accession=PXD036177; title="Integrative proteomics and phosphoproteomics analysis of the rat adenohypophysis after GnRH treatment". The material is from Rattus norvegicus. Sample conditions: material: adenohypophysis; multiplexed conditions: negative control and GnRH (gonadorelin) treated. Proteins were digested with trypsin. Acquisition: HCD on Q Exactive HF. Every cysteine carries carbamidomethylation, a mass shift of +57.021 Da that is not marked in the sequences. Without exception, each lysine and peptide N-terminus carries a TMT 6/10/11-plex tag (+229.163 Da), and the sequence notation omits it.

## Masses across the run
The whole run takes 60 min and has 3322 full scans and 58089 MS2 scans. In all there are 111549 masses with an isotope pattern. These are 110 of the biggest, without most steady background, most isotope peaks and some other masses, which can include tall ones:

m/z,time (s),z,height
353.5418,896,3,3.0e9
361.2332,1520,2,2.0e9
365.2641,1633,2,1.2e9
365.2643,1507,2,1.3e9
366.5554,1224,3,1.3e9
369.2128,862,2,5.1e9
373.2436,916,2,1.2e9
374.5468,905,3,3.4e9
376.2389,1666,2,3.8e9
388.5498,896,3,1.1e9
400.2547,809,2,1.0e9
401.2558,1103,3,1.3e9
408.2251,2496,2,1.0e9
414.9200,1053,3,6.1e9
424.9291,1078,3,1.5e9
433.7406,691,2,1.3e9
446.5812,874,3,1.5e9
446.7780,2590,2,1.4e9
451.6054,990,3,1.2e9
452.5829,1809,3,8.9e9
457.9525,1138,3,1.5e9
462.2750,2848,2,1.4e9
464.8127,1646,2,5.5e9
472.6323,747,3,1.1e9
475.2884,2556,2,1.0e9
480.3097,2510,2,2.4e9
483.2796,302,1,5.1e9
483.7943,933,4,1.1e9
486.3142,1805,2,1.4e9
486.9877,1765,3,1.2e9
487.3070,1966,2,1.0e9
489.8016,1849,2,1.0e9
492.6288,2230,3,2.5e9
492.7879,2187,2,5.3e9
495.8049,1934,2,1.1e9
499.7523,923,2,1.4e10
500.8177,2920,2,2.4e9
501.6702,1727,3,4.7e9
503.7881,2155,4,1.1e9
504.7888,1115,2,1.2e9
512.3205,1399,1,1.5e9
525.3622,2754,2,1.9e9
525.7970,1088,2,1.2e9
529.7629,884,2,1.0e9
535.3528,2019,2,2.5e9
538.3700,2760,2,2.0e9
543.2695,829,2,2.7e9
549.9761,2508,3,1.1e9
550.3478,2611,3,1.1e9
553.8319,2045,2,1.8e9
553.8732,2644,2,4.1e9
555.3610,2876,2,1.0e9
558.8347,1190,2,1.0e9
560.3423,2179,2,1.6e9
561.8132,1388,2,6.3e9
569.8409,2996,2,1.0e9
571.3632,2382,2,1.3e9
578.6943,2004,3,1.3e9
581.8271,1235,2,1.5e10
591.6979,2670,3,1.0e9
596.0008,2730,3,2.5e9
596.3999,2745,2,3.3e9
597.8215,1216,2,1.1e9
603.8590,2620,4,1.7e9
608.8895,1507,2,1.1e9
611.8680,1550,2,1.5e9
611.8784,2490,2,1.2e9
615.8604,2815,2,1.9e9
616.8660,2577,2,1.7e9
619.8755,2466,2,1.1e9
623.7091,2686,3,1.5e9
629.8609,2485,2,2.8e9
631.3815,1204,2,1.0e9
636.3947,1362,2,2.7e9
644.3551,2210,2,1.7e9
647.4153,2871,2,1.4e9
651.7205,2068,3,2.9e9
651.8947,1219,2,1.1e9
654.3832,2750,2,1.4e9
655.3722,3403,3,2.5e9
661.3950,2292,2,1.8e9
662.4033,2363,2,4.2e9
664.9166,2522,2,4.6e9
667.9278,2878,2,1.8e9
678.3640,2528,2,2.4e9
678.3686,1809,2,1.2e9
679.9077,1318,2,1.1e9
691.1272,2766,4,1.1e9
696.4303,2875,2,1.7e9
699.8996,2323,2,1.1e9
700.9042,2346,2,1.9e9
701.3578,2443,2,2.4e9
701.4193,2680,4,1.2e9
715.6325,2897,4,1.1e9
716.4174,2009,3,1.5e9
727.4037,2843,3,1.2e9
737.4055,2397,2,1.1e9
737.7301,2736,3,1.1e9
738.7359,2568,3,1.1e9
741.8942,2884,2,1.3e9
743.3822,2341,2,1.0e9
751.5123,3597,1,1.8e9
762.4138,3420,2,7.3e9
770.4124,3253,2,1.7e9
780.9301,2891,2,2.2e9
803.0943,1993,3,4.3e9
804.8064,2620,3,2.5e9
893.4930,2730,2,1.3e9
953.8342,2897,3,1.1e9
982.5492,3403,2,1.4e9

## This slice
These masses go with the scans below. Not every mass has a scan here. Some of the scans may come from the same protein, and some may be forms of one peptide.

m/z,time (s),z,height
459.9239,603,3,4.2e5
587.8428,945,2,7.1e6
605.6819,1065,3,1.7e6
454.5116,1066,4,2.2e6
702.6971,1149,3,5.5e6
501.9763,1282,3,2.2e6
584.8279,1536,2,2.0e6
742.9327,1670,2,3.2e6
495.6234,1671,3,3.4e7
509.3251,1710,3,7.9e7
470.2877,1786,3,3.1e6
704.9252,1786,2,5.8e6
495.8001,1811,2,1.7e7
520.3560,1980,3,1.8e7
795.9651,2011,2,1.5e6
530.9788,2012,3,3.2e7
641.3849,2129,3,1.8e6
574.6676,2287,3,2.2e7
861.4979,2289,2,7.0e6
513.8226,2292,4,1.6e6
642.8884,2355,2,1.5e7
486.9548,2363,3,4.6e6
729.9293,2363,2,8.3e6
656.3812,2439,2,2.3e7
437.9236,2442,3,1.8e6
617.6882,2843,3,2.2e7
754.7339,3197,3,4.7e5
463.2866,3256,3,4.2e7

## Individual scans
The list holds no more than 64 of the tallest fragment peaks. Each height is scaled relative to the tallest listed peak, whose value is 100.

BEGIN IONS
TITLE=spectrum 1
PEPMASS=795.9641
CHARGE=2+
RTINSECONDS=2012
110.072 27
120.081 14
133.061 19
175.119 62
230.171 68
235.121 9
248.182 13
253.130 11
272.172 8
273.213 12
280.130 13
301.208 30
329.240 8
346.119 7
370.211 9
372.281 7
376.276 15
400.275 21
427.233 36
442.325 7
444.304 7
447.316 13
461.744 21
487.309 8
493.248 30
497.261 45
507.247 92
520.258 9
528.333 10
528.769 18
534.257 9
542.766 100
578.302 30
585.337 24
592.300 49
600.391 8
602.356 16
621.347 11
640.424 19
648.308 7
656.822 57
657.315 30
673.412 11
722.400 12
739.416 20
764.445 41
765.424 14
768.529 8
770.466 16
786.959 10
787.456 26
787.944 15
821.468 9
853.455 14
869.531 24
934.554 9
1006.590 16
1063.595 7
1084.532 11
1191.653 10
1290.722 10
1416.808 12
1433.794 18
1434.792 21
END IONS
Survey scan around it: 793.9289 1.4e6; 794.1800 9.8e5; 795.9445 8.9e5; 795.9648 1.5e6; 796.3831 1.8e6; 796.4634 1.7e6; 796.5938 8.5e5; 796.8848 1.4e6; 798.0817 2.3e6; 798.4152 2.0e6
Assignments: {"y1 +R": 175.119, "y5": 585.337, "y6 +H": 722.400, "y7 +V": 821.468, "y8 +L": 934.554, "y9 +E": 1063.595, "y10 +Q": 1191.653, "y11 +V": 1290.722, "b1 +A": 301.208, "b2 +V": 400.275, "b3 +Q": 528.333, "b5 +EL": 770.466, "b6 +V": 869.531, "b7 +H": 1006.590, "b11": 1416.808, "a1": 273.213, "a2": 372.281, "prec-H2O^2": 786.959, "prec-NH3^2": 787.456, "H immonium": 110.072, "cleaved tag": 230.171}
Top candidate: AVQELVHPVVDR (confidence 99%)

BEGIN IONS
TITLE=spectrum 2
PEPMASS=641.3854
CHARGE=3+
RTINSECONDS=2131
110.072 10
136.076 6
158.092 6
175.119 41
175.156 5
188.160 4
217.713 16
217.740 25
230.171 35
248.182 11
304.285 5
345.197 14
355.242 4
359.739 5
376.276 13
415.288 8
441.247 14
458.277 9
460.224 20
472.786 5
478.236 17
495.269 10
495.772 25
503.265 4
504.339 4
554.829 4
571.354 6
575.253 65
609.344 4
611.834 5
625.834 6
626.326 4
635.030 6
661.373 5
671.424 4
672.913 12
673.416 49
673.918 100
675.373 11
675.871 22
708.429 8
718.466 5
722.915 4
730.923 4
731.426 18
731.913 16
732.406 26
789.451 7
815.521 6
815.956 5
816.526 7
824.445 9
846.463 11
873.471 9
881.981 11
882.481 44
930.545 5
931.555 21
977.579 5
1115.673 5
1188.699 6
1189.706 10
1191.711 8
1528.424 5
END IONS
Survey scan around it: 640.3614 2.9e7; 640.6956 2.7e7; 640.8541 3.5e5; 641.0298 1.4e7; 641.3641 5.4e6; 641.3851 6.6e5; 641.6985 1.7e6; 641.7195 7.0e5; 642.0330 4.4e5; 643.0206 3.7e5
Assignments: {"y1 +K": 376.276, "y2 +Q": 504.339, "b2 +KM": 718.466, "b2^2": 359.739, "b3 +P": 815.521, "b4^2 +E": 472.786, "Y immonium": 136.076, "cleaved tag": 230.171}
Top candidate: KMPEYPTLQK (confidence 90%)

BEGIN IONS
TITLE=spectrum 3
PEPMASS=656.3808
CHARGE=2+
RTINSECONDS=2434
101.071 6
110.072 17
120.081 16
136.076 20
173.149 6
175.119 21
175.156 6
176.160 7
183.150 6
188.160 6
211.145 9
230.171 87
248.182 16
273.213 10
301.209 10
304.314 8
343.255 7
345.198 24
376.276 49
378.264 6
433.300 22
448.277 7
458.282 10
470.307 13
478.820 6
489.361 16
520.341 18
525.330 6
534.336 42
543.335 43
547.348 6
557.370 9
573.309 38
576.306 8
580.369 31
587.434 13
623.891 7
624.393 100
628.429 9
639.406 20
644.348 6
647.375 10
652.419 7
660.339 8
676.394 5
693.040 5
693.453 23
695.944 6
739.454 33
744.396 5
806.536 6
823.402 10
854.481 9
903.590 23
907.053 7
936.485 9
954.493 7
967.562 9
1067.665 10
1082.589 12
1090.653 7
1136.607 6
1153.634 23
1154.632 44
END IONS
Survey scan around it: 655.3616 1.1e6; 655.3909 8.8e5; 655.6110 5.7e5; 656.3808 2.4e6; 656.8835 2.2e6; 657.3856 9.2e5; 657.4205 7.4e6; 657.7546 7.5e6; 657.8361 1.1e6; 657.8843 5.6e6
Assignments: {"y1 +K": 376.276, "y2 +L": 489.361, "y3 +Y": 652.419, "y4 +S": 739.454, "y5 +D": 854.481, "y6 +L": 967.562, "b1 +D": 345.198, "b2 +L": 458.282, "b3 +D": 573.309, "b4 +S": 660.339, "b5 +Y": 823.402, "b6 +L": 936.485, "prec-H2O^2": 647.375, "Y immonium": 136.076, "cleaved tag": 230.171}
Top candidate: DLDSYLK (confidence 99%)

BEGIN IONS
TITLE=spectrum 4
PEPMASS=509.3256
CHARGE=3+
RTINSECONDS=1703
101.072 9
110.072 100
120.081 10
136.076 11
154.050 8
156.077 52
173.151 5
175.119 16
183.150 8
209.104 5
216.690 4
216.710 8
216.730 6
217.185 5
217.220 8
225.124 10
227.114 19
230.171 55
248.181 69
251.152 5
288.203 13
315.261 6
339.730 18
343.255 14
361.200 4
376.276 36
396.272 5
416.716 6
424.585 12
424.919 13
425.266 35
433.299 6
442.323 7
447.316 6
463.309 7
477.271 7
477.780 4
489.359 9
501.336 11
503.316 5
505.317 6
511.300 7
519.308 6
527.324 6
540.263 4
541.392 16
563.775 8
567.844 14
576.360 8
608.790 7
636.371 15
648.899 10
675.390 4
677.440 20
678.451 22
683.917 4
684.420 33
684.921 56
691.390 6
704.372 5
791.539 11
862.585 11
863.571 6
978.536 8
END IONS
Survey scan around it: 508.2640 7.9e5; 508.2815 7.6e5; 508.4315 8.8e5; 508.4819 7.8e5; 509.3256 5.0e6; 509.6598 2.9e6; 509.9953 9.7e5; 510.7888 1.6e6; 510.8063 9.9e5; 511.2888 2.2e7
Assignments: {"y1 +K": 376.276, "y2 +I": 489.359, "y4 +ST": 677.440, "b3^2 +FKD": 425.266, "b5^2 +ST": 519.308, "prec-H2O^3": 503.316, "F immonium": 120.081, "cleaved tag": 230.171}
Top candidate: FKDSTIK (confidence 90%)

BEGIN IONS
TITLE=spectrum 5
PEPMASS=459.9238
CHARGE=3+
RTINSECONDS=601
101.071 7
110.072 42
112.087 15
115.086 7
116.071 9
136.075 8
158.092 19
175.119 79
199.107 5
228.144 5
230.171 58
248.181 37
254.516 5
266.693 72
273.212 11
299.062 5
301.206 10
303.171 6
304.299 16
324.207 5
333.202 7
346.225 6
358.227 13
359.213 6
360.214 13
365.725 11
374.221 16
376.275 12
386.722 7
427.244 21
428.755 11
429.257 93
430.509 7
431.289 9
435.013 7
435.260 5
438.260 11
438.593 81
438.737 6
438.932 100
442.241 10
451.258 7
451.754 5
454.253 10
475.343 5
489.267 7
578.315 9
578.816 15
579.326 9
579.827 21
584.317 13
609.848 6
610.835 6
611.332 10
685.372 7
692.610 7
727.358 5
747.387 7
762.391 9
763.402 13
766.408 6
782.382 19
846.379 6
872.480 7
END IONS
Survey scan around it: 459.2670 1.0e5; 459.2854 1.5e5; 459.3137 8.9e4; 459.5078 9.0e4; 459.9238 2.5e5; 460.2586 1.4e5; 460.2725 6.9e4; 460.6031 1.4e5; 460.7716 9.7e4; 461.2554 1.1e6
Assignments: {"y1 +R": 175.119, "y2^2 +K": 266.693, "y3^2 +D": 324.207, "b1 +A": 301.206, "b2 +G": 358.227, "b4 +PE": 584.317, "b6 +M[Oxidation]D": 846.379, "y1-NH3": 158.092, "b6-CH4SO": 782.382, "a1": 273.212, "prec-NH3^3": 454.253, "R-NH3 immonium": 112.087, "cleaved tag": 230.171}
Top candidate: AGPEM[Oxidation]DKR (confidence 99%)

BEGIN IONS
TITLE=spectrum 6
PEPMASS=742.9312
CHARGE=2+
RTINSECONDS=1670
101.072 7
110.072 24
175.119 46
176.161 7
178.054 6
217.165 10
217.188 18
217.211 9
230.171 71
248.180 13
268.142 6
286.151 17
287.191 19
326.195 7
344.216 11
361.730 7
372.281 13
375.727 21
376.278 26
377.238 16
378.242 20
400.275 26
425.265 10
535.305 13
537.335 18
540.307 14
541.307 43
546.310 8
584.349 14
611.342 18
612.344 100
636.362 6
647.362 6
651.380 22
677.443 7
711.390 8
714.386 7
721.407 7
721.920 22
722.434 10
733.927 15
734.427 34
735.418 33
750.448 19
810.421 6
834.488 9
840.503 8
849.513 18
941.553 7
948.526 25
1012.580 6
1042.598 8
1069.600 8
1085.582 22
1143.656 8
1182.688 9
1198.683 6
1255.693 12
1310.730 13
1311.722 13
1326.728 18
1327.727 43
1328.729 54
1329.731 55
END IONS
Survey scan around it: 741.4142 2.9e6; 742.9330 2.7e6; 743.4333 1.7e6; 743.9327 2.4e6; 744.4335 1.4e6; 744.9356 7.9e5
Assignments: {"y1 +R": 175.119, "y6": 735.418, "y7 +V": 834.488, "y8 +N": 948.526, "y9 +H": 1085.582, "y10 +L": 1198.683, "b1 +G": 287.191, "b2 +L": 400.275, "b3 +H": 537.335, "b4 +N": 651.380, "b5 +V": 750.448, "b5^2": 375.727, "b6 +V": 849.513, "b6^2": 425.265, "b7 +Y": 1012.580, "b8 +G": 1069.600, "b8^2": 535.305, "b9 +I": 1182.688, "b10 +Q": 1310.730, "y2-NH3": 286.151, "b10-NH3^2": 647.362, "a2": 372.281, "prec-H2O^2": 733.927, "prec-NH3^2": 734.427, "Q immonium": 101.072, "H immonium": 110.072, "cleaved tag": 230.171, "b10 iso1": 1311.722}
Top candidate: GLHNVVYGIQR (confidence 99%)

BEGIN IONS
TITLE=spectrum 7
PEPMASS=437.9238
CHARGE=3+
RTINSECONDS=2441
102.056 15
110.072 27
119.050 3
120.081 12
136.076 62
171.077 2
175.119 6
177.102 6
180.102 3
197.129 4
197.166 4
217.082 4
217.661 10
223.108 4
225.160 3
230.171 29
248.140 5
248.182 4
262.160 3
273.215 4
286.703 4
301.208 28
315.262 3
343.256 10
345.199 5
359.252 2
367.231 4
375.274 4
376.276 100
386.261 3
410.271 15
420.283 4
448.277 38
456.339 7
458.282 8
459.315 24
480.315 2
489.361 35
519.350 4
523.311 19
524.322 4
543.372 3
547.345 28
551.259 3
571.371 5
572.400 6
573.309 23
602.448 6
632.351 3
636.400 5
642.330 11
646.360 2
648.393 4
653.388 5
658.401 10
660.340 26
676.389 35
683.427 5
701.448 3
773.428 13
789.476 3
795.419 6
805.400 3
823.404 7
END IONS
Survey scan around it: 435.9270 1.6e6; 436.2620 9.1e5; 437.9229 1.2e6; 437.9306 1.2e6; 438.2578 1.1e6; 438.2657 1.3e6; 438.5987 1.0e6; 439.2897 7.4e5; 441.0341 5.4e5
The same neutral mass as scan 3, at another charge and at about the same time. Shared peaks include that scan's b1, b2, b3, b4, b5, y1 and y2.
Assignments: {"y1 +K": 376.276, "y2 +L": 489.361, "b1 +D": 345.199, "b2 +L": 458.282, "b3 +D": 573.309, "b4 +S": 660.340, "b5 +Y": 823.404, "y1-NH3": 359.252, "b4-H2O": 642.330, "b5-H2O": 805.400, "a4": 632.351, "Y immonium": 136.076, "cleaved tag": 230.171}
Top candidate: DLDSYLK (confidence 99%)

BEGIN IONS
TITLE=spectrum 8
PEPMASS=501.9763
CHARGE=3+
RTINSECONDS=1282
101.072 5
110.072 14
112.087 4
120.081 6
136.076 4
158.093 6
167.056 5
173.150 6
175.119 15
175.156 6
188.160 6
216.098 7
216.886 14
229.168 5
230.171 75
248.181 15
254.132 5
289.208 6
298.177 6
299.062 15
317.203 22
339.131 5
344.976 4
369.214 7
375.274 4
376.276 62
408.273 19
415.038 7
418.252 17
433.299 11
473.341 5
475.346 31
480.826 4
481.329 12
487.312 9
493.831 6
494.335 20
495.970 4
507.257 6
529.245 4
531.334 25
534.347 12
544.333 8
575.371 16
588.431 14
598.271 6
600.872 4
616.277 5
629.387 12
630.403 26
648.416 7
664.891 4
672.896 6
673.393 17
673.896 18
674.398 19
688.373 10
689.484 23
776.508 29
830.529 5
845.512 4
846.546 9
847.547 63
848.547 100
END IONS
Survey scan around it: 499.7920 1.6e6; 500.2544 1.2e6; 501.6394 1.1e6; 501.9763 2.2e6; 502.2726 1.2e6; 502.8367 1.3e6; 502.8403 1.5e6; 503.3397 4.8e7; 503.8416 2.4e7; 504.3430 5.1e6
Assignments: {"y1 +R": 175.119, "y7": 688.373, "b3^2 +KLD": 408.273, "b6^2 +QSG": 544.333, "b7^2 +L": 600.872, "b8^2 +G": 629.387, "b9^2 +A": 664.891, "y1-NH3": 158.093, "prec-NH3^3": 495.970, "Q immonium": 101.072, "R-NH3 immonium": 112.087, "cleaved tag": 230.171}
Top candidate: KLDQSGLGAR via the M+1 peak (confidence 55%) or anything else (confidence 45%)

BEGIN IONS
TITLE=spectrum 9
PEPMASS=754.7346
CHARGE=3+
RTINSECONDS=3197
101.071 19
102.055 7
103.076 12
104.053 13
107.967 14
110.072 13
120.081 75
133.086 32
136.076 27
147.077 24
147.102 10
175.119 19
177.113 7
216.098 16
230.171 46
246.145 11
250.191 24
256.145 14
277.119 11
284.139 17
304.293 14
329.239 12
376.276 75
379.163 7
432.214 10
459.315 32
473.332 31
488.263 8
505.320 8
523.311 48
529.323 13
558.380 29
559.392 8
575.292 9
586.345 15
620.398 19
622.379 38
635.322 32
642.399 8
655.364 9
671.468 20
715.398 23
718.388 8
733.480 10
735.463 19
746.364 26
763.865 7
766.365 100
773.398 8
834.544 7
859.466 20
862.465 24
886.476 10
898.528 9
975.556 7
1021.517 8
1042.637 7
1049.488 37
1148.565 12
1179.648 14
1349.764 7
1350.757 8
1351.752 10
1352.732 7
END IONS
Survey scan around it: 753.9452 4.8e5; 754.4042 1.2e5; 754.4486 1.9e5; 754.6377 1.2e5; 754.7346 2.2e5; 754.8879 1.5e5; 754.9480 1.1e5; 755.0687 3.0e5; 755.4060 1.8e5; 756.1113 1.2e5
Assignments: {"y1 +K": 376.276, "y2 +M[Oxidation]": 523.311, "y3 +V": 622.379, "y4 +L": 735.463, "y5 +Y": 898.528, "b3 +EEF": 635.322, "b4 +M": 766.365, "b6 +PW": 1049.488, "b7 +V": 1148.565, "y2-CH4SO": 459.315, "y3-CH4SO": 558.380, "y4-CH4SO": 671.468, "int(SQY)": 379.163, "Q immonium": 101.071, "E immonium": 102.055, "M immonium": 104.053, "F immonium": 120.081, "Y immonium": 136.076, "cleaved tag": 230.171}
Top candidate: EEFMPWVSQYLVM[Oxidation]K via the M+1 peak (confidence 99%)

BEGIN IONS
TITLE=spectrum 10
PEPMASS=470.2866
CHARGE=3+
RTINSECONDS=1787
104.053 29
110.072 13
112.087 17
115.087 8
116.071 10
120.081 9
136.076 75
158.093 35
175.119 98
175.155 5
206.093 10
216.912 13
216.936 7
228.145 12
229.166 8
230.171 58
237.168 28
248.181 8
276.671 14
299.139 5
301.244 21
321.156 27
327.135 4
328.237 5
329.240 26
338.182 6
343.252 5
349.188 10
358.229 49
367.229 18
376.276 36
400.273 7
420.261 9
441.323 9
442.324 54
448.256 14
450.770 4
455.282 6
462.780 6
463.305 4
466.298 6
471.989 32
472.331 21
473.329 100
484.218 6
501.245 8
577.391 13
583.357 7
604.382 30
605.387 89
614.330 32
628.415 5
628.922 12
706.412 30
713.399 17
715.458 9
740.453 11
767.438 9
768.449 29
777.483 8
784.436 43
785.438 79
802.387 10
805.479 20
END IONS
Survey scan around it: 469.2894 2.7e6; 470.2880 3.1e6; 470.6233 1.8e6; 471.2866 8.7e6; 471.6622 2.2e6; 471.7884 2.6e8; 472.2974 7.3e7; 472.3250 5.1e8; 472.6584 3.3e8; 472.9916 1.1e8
Assignments: {"y1 +K": 376.276, "y2 +P": 473.329, "y2^2": 237.168, "b1 +Q": 358.229, "b2 +P": 455.282, "b5 +PPG": 706.412, "b6 +V": 805.479, "a6": 777.483, "int(PPPG)": 349.188, "int(PPPGV)": 448.256, "M immonium": 104.053, "cleaved tag": 230.171}
Top candidate: QPPPGVMPK (confidence 99%)

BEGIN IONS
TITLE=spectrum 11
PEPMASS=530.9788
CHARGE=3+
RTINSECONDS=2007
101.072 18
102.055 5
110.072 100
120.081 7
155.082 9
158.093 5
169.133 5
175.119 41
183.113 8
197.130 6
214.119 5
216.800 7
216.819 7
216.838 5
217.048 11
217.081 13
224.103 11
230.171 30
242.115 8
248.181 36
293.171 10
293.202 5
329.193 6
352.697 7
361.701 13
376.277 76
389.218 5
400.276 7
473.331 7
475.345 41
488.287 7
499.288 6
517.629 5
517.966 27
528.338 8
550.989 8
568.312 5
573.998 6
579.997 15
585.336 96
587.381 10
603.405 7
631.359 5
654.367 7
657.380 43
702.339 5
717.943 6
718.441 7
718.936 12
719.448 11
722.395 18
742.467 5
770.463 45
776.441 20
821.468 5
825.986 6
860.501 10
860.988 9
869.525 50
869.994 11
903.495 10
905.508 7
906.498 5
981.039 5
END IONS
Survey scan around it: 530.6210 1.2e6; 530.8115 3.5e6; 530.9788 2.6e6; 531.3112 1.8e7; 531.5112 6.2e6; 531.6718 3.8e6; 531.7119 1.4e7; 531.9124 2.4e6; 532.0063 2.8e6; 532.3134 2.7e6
The same neutral mass as scan 1, in a different charge state and at about the same time. Shared peaks include scan 1's b2, b3, b5, b6, y1, y5, y6 and y7.
Assignments: {"y1 +R": 175.119, "y3 +VD": 389.218, "y4 +V": 488.287, "y5 +P": 585.336, "y5^2": 293.171, "y6 +H": 722.395, "y6^2": 361.701, "y7 +V": 821.468, "b2 +AV": 400.276, "b3 +Q": 528.338, "b4 +E": 657.380, "b5 +L": 770.463, "b6 +V": 869.525, "y1-NH3": 158.093, "y5-NH3": 568.312, "y6-H2O^2": 352.697, "a5": 742.467, "int(PV-CO)": 169.133, "int(PV)": 197.130, "Q immonium": 101.072, "E immonium": 102.055, "H immonium": 110.072, "cleaved tag": 230.171}
Top candidate: AVQELVHPVVDR (confidence 99%)

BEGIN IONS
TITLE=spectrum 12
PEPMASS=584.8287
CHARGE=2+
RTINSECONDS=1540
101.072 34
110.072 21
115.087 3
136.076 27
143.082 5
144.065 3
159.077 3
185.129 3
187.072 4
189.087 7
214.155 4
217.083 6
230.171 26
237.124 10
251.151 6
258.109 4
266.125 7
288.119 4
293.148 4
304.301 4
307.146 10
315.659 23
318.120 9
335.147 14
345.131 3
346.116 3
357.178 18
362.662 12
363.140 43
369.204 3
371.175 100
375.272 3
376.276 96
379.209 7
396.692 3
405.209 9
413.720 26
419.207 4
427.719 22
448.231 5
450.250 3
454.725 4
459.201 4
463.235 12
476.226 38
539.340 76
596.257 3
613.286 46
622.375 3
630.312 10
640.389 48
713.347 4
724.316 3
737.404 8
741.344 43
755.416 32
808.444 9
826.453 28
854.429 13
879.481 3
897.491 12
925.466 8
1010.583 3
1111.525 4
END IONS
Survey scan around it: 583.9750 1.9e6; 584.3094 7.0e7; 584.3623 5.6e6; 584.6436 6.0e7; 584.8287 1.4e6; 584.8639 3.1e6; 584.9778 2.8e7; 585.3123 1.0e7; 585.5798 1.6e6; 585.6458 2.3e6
Assignments: nothing assigned
Top candidate: no reliable match

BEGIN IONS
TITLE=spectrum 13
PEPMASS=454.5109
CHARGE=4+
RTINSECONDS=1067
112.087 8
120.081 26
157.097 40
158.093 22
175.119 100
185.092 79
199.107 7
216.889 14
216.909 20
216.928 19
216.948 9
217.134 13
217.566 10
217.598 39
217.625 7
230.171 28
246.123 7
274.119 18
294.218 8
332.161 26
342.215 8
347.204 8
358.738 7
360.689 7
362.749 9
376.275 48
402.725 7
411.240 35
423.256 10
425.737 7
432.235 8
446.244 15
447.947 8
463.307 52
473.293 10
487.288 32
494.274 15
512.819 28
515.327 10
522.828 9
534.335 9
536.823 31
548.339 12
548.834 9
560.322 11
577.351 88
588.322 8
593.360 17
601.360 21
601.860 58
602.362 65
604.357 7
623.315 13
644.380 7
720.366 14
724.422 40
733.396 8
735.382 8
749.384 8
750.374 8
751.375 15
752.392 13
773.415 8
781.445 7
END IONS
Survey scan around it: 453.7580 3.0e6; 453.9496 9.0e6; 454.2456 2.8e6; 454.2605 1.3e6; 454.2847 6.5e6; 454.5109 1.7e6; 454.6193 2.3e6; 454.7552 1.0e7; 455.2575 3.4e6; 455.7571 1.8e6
Assignments: {"y1 +R": 175.119, "y3 +AT": 347.204, "y4 +F": 494.274, "y5 +E": 623.315, "y6 +P": 720.366, "y6^2": 360.689, "b1^2 +K": 294.218, "b2^2 +H": 362.749, "b5^2 +VSN": 512.819, "b5^3": 342.215, "b6^2 +A": 548.339, "y1-NH3": 158.093, "R-NH3 immonium": 112.087, "F immonium": 120.081, "cleaved tag": 230.171}
Top candidate: KHVSNAPEFATR (confidence 90%)

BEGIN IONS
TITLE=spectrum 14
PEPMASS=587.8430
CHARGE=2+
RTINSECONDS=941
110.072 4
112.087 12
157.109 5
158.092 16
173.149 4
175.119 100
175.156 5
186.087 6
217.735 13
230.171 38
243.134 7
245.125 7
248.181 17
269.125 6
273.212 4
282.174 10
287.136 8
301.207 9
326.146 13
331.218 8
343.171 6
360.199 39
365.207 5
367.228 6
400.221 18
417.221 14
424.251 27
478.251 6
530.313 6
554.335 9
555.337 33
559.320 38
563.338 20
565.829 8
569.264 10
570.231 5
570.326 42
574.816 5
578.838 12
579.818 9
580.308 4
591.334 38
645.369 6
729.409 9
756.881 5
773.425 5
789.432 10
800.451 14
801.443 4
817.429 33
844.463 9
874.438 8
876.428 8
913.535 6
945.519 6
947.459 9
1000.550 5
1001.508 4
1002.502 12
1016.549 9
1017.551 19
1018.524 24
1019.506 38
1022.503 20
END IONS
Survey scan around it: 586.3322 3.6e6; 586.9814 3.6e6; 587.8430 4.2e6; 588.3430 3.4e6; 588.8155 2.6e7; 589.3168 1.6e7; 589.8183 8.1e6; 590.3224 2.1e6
Assignments: {"y1 +R": 175.119, "y7": 645.369, "y8 +Q": 773.425, "y9 +A": 844.463, "b1 +T": 331.218, "b3 +AQ": 530.313, "b6 +GAA": 729.409, "b7 +A": 800.451, "b8 +L": 913.535, "b9 +S": 1000.550, "y1-H2O": 157.109, "y1-NH3": 158.092, "y2-NH3": 245.125, "prec-H2O^2": 578.838, "R-NH3 immonium": 112.087, "cleaved tag": 230.171}
Top candidate: TAQGAAALSR (confidence 99%)

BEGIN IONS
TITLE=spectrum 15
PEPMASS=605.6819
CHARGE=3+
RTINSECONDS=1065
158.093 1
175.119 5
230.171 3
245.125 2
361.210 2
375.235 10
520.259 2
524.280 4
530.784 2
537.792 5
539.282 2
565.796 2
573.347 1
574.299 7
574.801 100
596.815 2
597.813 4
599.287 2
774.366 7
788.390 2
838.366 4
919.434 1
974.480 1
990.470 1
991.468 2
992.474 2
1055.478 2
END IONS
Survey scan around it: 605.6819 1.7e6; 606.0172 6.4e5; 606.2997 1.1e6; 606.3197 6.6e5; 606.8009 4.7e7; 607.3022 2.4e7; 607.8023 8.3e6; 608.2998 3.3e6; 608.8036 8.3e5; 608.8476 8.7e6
Assignments: {"y1 +R": 175.119, "y9": 992.474, "y1-NH3": 158.093, "y7-NH3": 774.366, "y9-H2O": 974.480, "cleaved tag": 230.171}
Top candidate: KHVSNAPEFATR (confidence 60%) or anything else (confidence 40%)

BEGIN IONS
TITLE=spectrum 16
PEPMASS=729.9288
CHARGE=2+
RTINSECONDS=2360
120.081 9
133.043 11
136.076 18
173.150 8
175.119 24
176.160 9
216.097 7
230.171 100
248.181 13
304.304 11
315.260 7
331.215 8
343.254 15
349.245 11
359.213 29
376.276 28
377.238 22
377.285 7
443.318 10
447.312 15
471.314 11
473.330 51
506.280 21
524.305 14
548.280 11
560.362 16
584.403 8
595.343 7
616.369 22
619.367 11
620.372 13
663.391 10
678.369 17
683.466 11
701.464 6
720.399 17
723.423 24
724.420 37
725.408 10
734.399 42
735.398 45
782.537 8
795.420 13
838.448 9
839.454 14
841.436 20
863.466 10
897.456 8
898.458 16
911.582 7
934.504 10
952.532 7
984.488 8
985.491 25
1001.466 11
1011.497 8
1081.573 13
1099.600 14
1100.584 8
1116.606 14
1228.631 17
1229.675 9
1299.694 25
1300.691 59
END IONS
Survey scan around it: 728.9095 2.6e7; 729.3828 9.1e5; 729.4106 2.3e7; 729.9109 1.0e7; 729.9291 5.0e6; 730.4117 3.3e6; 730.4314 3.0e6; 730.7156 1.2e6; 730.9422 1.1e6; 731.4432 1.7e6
Assignments: {"y1 +R": 175.119, "y5": 548.280, "y10": 1116.606, "b1 +L": 343.254, "b2 +Q": 471.314, "b3 +L": 584.403, "b4 +V": 683.466, "b5 +V": 782.537, "b6 +E": 911.582, "a1": 315.260, "a2": 443.318, "cleaved tag": 230.171}
Top candidate: LQLVVESSAQR (confidence 90%)
Probably co-isolated: EFIDYSPK (2+, m/z 728.91): y1 376.276, y2 473.330, b2 506.280, y3 560.362, b3 619.367, y4 723.423, b4 734.399, y5 838.448, b5 897.456, b6 984.488

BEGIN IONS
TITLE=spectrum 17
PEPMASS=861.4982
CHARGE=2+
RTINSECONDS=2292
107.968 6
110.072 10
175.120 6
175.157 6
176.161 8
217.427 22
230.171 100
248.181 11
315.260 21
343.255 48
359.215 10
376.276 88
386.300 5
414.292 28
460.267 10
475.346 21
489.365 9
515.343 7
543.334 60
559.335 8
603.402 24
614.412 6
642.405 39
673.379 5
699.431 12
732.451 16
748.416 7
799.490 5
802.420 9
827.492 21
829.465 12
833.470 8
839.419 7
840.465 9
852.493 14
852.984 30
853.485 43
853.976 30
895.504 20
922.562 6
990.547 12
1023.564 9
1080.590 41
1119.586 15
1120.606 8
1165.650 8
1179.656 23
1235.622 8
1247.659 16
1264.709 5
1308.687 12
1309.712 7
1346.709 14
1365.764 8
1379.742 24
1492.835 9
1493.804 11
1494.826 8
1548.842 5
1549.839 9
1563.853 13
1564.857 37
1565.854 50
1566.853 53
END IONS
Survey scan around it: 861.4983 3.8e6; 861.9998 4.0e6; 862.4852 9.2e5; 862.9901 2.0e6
Assignments: {"y1 +K": 376.276, "y2 +V": 475.346, "y3 +Q": 603.402, "y4 +E": 732.451, "y5 +Y": 895.504, "y6 +Q": 1023.564, "y7 +G": 1080.590, "y8 +V": 1179.656, "y9 +E": 1308.687, "y10 +A": 1379.742, "b1 +L": 343.255, "b2 +A": 414.292, "b3 +E": 543.334, "b4 +V": 642.405, "b5 +G": 699.431, "b6 +Q": 827.492, "b7 +Y": 990.547, "b8 +E": 1119.586, "b9 +Q": 1247.659, "b10 +V": 1346.709, "a1": 315.260, "a2": 386.300, "a3": 515.343, "a4": 614.412, "a6": 799.490, "prec-H2O^2": 852.493, "prec-NH3^2": 852.984, "cleaved tag": 230.171, "prec-NH3^2 iso1": 853.485}
Top candidate: LAEVGQYEQVK (confidence 99%)
Probably co-isolated: ETVNETGFQLK (2+, m/z 862.49): b5 802.420, y6 922.562, y8 1165.650, y9 1264.709, y10 1365.764

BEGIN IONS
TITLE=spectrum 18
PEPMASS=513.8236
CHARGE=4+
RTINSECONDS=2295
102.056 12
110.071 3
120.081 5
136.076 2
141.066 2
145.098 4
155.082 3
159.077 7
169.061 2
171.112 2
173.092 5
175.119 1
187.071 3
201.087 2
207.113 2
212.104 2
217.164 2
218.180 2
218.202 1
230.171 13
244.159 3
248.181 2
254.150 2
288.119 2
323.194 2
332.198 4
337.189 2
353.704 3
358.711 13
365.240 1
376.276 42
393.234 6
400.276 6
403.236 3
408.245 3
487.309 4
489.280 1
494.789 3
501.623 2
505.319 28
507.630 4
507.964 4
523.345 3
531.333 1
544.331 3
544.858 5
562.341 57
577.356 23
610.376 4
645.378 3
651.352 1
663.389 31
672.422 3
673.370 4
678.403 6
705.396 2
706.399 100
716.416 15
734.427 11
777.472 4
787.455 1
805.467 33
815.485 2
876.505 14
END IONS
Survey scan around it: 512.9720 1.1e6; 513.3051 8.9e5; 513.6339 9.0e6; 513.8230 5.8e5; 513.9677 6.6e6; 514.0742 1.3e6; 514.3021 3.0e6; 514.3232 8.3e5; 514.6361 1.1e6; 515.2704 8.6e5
Assignments: {"y1 +K": 376.276, "y2 +F": 523.345, "y3 +S": 610.376, "b3 +TVT": 531.333, "b6^2 +VTK": 544.858, "b9^2 +PTG": 672.422, "F immonium": 120.081, "cleaved tag": 230.171}
Top candidate: TVTVTKPTGVSFK (confidence 90%)
Probably co-isolated: YLAEVATGEK (3+, m/z 513.63): y2 505.319, y3 562.341, b3 577.356, y4 663.389, b4 706.399, y5 734.427, b5 805.467, b6 876.505

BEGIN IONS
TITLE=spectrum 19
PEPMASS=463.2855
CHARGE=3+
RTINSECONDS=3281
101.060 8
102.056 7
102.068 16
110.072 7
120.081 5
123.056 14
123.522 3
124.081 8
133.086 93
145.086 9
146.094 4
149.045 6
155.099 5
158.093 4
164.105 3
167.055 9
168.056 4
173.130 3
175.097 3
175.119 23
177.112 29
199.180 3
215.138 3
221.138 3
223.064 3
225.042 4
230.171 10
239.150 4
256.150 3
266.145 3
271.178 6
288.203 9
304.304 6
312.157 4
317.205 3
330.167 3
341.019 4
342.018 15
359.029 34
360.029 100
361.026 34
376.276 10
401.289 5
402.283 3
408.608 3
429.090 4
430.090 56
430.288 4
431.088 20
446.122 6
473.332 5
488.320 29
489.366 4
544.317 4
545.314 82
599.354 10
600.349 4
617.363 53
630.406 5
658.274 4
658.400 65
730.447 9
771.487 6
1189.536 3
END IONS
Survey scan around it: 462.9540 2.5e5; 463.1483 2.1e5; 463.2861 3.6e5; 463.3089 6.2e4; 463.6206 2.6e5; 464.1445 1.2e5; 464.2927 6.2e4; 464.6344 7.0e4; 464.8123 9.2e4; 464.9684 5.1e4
Assignments: {"y1 +R": 175.119, "y2 +L": 288.203, "y3 +L": 401.289, "y4 +S": 488.320, "y5 +E": 617.363, "y6 +I": 730.447, "b1 +S": 317.205, "b2 +L": 430.288, "b3 +D": 545.314, "b4 +L": 658.400, "b5 +I": 771.487, "y1-NH3": 158.093, "y2-NH3": 271.178, "y5-H2O": 599.354, "a4": 630.406, "int(IES-H2O)": 312.157, "int(IES)": 330.167, "E immonium": 102.056, "cleaved tag": 230.171}
Top candidate: SLDLIESLLR (confidence 99%)

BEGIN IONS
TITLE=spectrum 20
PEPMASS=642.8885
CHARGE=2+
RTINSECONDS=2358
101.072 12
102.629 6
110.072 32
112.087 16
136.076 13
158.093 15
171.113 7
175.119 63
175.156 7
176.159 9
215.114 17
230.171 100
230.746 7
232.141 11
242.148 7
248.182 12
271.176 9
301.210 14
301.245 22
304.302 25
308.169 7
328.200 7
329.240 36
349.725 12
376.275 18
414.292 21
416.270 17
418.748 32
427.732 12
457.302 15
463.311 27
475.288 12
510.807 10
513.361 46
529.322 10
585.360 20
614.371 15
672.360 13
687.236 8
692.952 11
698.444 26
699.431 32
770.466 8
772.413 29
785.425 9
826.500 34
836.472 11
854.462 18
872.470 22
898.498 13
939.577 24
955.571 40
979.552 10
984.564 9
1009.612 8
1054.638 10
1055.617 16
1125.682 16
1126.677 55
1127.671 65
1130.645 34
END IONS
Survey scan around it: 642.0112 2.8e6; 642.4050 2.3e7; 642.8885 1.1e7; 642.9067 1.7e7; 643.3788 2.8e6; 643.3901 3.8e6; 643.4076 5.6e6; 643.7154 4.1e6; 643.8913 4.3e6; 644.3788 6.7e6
Assignments: {"y1 +R": 175.119, "y6": 772.413, "y8 +LV": 984.564, "b1 +A": 301.210, "b2 +L": 414.292, "b3 +V": 513.361, "b6 +PCQ": 898.498, "y1-NH3": 158.093, "y2-NH3": 271.176, "y7-NH3": 854.462, "y7-NH3^2": 427.732, "b7-H2O": 979.552, "Q immonium": 101.072, "R-NH3 immonium": 112.087, "cleaved tag": 230.171}
Top candidate: ALVPCQVLR (confidence 55%) or anything else (confidence 45%)

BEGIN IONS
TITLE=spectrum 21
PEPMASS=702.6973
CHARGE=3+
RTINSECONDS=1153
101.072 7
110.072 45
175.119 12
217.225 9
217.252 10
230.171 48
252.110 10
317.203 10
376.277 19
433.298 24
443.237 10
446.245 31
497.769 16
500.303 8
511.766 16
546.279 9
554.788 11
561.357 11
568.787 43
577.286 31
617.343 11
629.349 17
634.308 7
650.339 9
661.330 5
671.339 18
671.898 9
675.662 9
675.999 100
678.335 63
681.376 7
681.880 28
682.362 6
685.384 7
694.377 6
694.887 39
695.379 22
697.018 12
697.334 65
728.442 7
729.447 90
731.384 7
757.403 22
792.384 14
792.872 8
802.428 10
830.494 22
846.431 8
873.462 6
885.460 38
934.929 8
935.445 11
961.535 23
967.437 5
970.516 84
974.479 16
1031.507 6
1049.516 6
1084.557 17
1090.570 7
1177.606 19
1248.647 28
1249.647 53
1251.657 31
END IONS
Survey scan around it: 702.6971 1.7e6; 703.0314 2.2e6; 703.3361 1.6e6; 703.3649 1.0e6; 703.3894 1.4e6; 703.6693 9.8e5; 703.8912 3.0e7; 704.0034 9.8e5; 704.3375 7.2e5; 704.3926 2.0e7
Assignments: {"y1 +R": 175.119, "y5": 617.343, "y6 +N": 731.384, "y7 +A": 802.428, "y8 +A": 873.462, "y9 +P": 970.516, "y10 +N": 1084.557, "b3 +AQA": 500.303, "b4 +E": 629.349, "b5 +Q": 757.403, "b6 +Q": 885.460, "b7^2 +H": 511.766, "b8^2 +N": 568.787, "prec-NH3^3": 697.018, "Q immonium": 101.072, "H immonium": 110.072, "cleaved tag": 230.171}
Top candidate: AQAEQQHNPAANPTMIR (confidence 99%)

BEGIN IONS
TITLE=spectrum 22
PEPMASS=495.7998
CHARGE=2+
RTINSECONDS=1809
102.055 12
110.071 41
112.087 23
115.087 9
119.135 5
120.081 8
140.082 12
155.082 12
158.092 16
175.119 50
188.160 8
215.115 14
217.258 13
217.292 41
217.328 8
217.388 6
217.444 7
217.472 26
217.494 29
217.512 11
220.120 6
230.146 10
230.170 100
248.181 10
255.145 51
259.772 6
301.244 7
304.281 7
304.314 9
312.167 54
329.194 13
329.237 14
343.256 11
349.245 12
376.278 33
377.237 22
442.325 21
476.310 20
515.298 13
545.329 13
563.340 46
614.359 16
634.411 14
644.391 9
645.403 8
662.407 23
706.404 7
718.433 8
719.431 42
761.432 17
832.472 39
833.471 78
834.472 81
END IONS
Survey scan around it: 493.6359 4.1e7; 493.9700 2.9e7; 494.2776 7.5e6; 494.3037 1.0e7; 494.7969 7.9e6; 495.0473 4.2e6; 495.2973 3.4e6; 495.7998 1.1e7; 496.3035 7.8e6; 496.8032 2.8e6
Assignments: {"y1 +R": 175.119, "y3 +GP": 329.194, "y5 +SV": 515.298, "y6 +V": 614.359, "b1 +F": 377.237, "b2 +V": 476.310, "b3 +S": 563.340, "b4 +V": 662.407, "b5 +G": 719.431, "y1-NH3": 158.092, "y2-NH3": 255.145, "y3-NH3": 312.167, "b3-H2O": 545.329, "b4-H2O": 644.391, "a1": 349.245, "a4": 634.411, "R-NH3 immonium": 112.087, "F immonium": 120.081, "cleaved tag": 230.170}
Top candidate: FVSVGPR (confidence 99%)

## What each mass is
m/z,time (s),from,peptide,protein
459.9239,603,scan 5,AGPEM[Oxidation]DKR,Cnot1
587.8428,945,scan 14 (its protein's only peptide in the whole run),TAQGAAALSR,Galk1 (rests on one peptide)
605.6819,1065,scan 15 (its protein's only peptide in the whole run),KHVSNAPEFATR (uncertain),"Slc25a51, if the peptide is right (rests on one peptide)"
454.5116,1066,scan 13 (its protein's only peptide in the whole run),KHVSNAPEFATR,Slc25a51 (rests on one peptide)
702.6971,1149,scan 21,AQAEQQHNPAANPTMIR,Cnot1
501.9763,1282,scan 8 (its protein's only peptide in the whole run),KLDQSGLGAR via the M+1 peak (uncertain),"Rasal2, if the peptide is right (rests on one peptide)"
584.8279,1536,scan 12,unassigned,-
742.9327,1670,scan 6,GLHNVVYGIQR,Cnot1
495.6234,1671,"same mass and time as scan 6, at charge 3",GLHNVVYGIQR,Cnot1
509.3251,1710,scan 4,FKDSTIK,Cnot1
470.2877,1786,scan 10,QPPPGVMPK,Cnot1
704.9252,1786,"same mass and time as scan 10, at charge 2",QPPPGVMPK,Cnot1
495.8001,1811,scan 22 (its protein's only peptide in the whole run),FVSVGPR,Nfia (rests on one peptide)
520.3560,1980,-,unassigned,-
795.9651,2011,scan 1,AVQELVHPVVDR,Cnot1
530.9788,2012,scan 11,AVQELVHPVVDR,Cnot1
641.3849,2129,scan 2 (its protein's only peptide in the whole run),KMPEYPTLQK,Cdk19 (rests on one peptide)
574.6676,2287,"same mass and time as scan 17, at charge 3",LAEVGQYEQVK,Cnot1
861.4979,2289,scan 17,LAEVGQYEQVK,Cnot1
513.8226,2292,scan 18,TVTVTKPTGVSFK,Cnot1
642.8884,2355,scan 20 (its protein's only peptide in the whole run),ALVPCQVLR (uncertain),"Aig1, if the peptide is right (rests on one peptide)"
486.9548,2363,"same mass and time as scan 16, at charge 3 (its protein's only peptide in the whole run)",LQLVVESSAQR,Ccdc22 (rests on one peptide)
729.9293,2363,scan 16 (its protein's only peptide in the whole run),LQLVVESSAQR,Ccdc22 (rests on one peptide)
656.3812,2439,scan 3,DLDSYLK,Cnot1
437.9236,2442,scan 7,DLDSYLK,Cnot1
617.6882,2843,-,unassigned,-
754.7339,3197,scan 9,EEFMPWVSQYLVM[Oxidation]K via the M+1 peak,Cnot1
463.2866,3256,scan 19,SLDLIESLLR,Cnot1

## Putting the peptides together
- Scans 1, 3, 4, 5, 6, 7, 9, 10, 11, 17, 18, 19 and 21: 11 peptides of CCR4-NOT transcription complex, subunit 1 (Cnot1, G3V7M0). These scans cover residues 373-383, 450-470, 686-694, 876-882, 1051-1063, 1124-1137, 1400-1411, 1515-1522, 1913-1929 and 2179-2185 of its 2376 residues.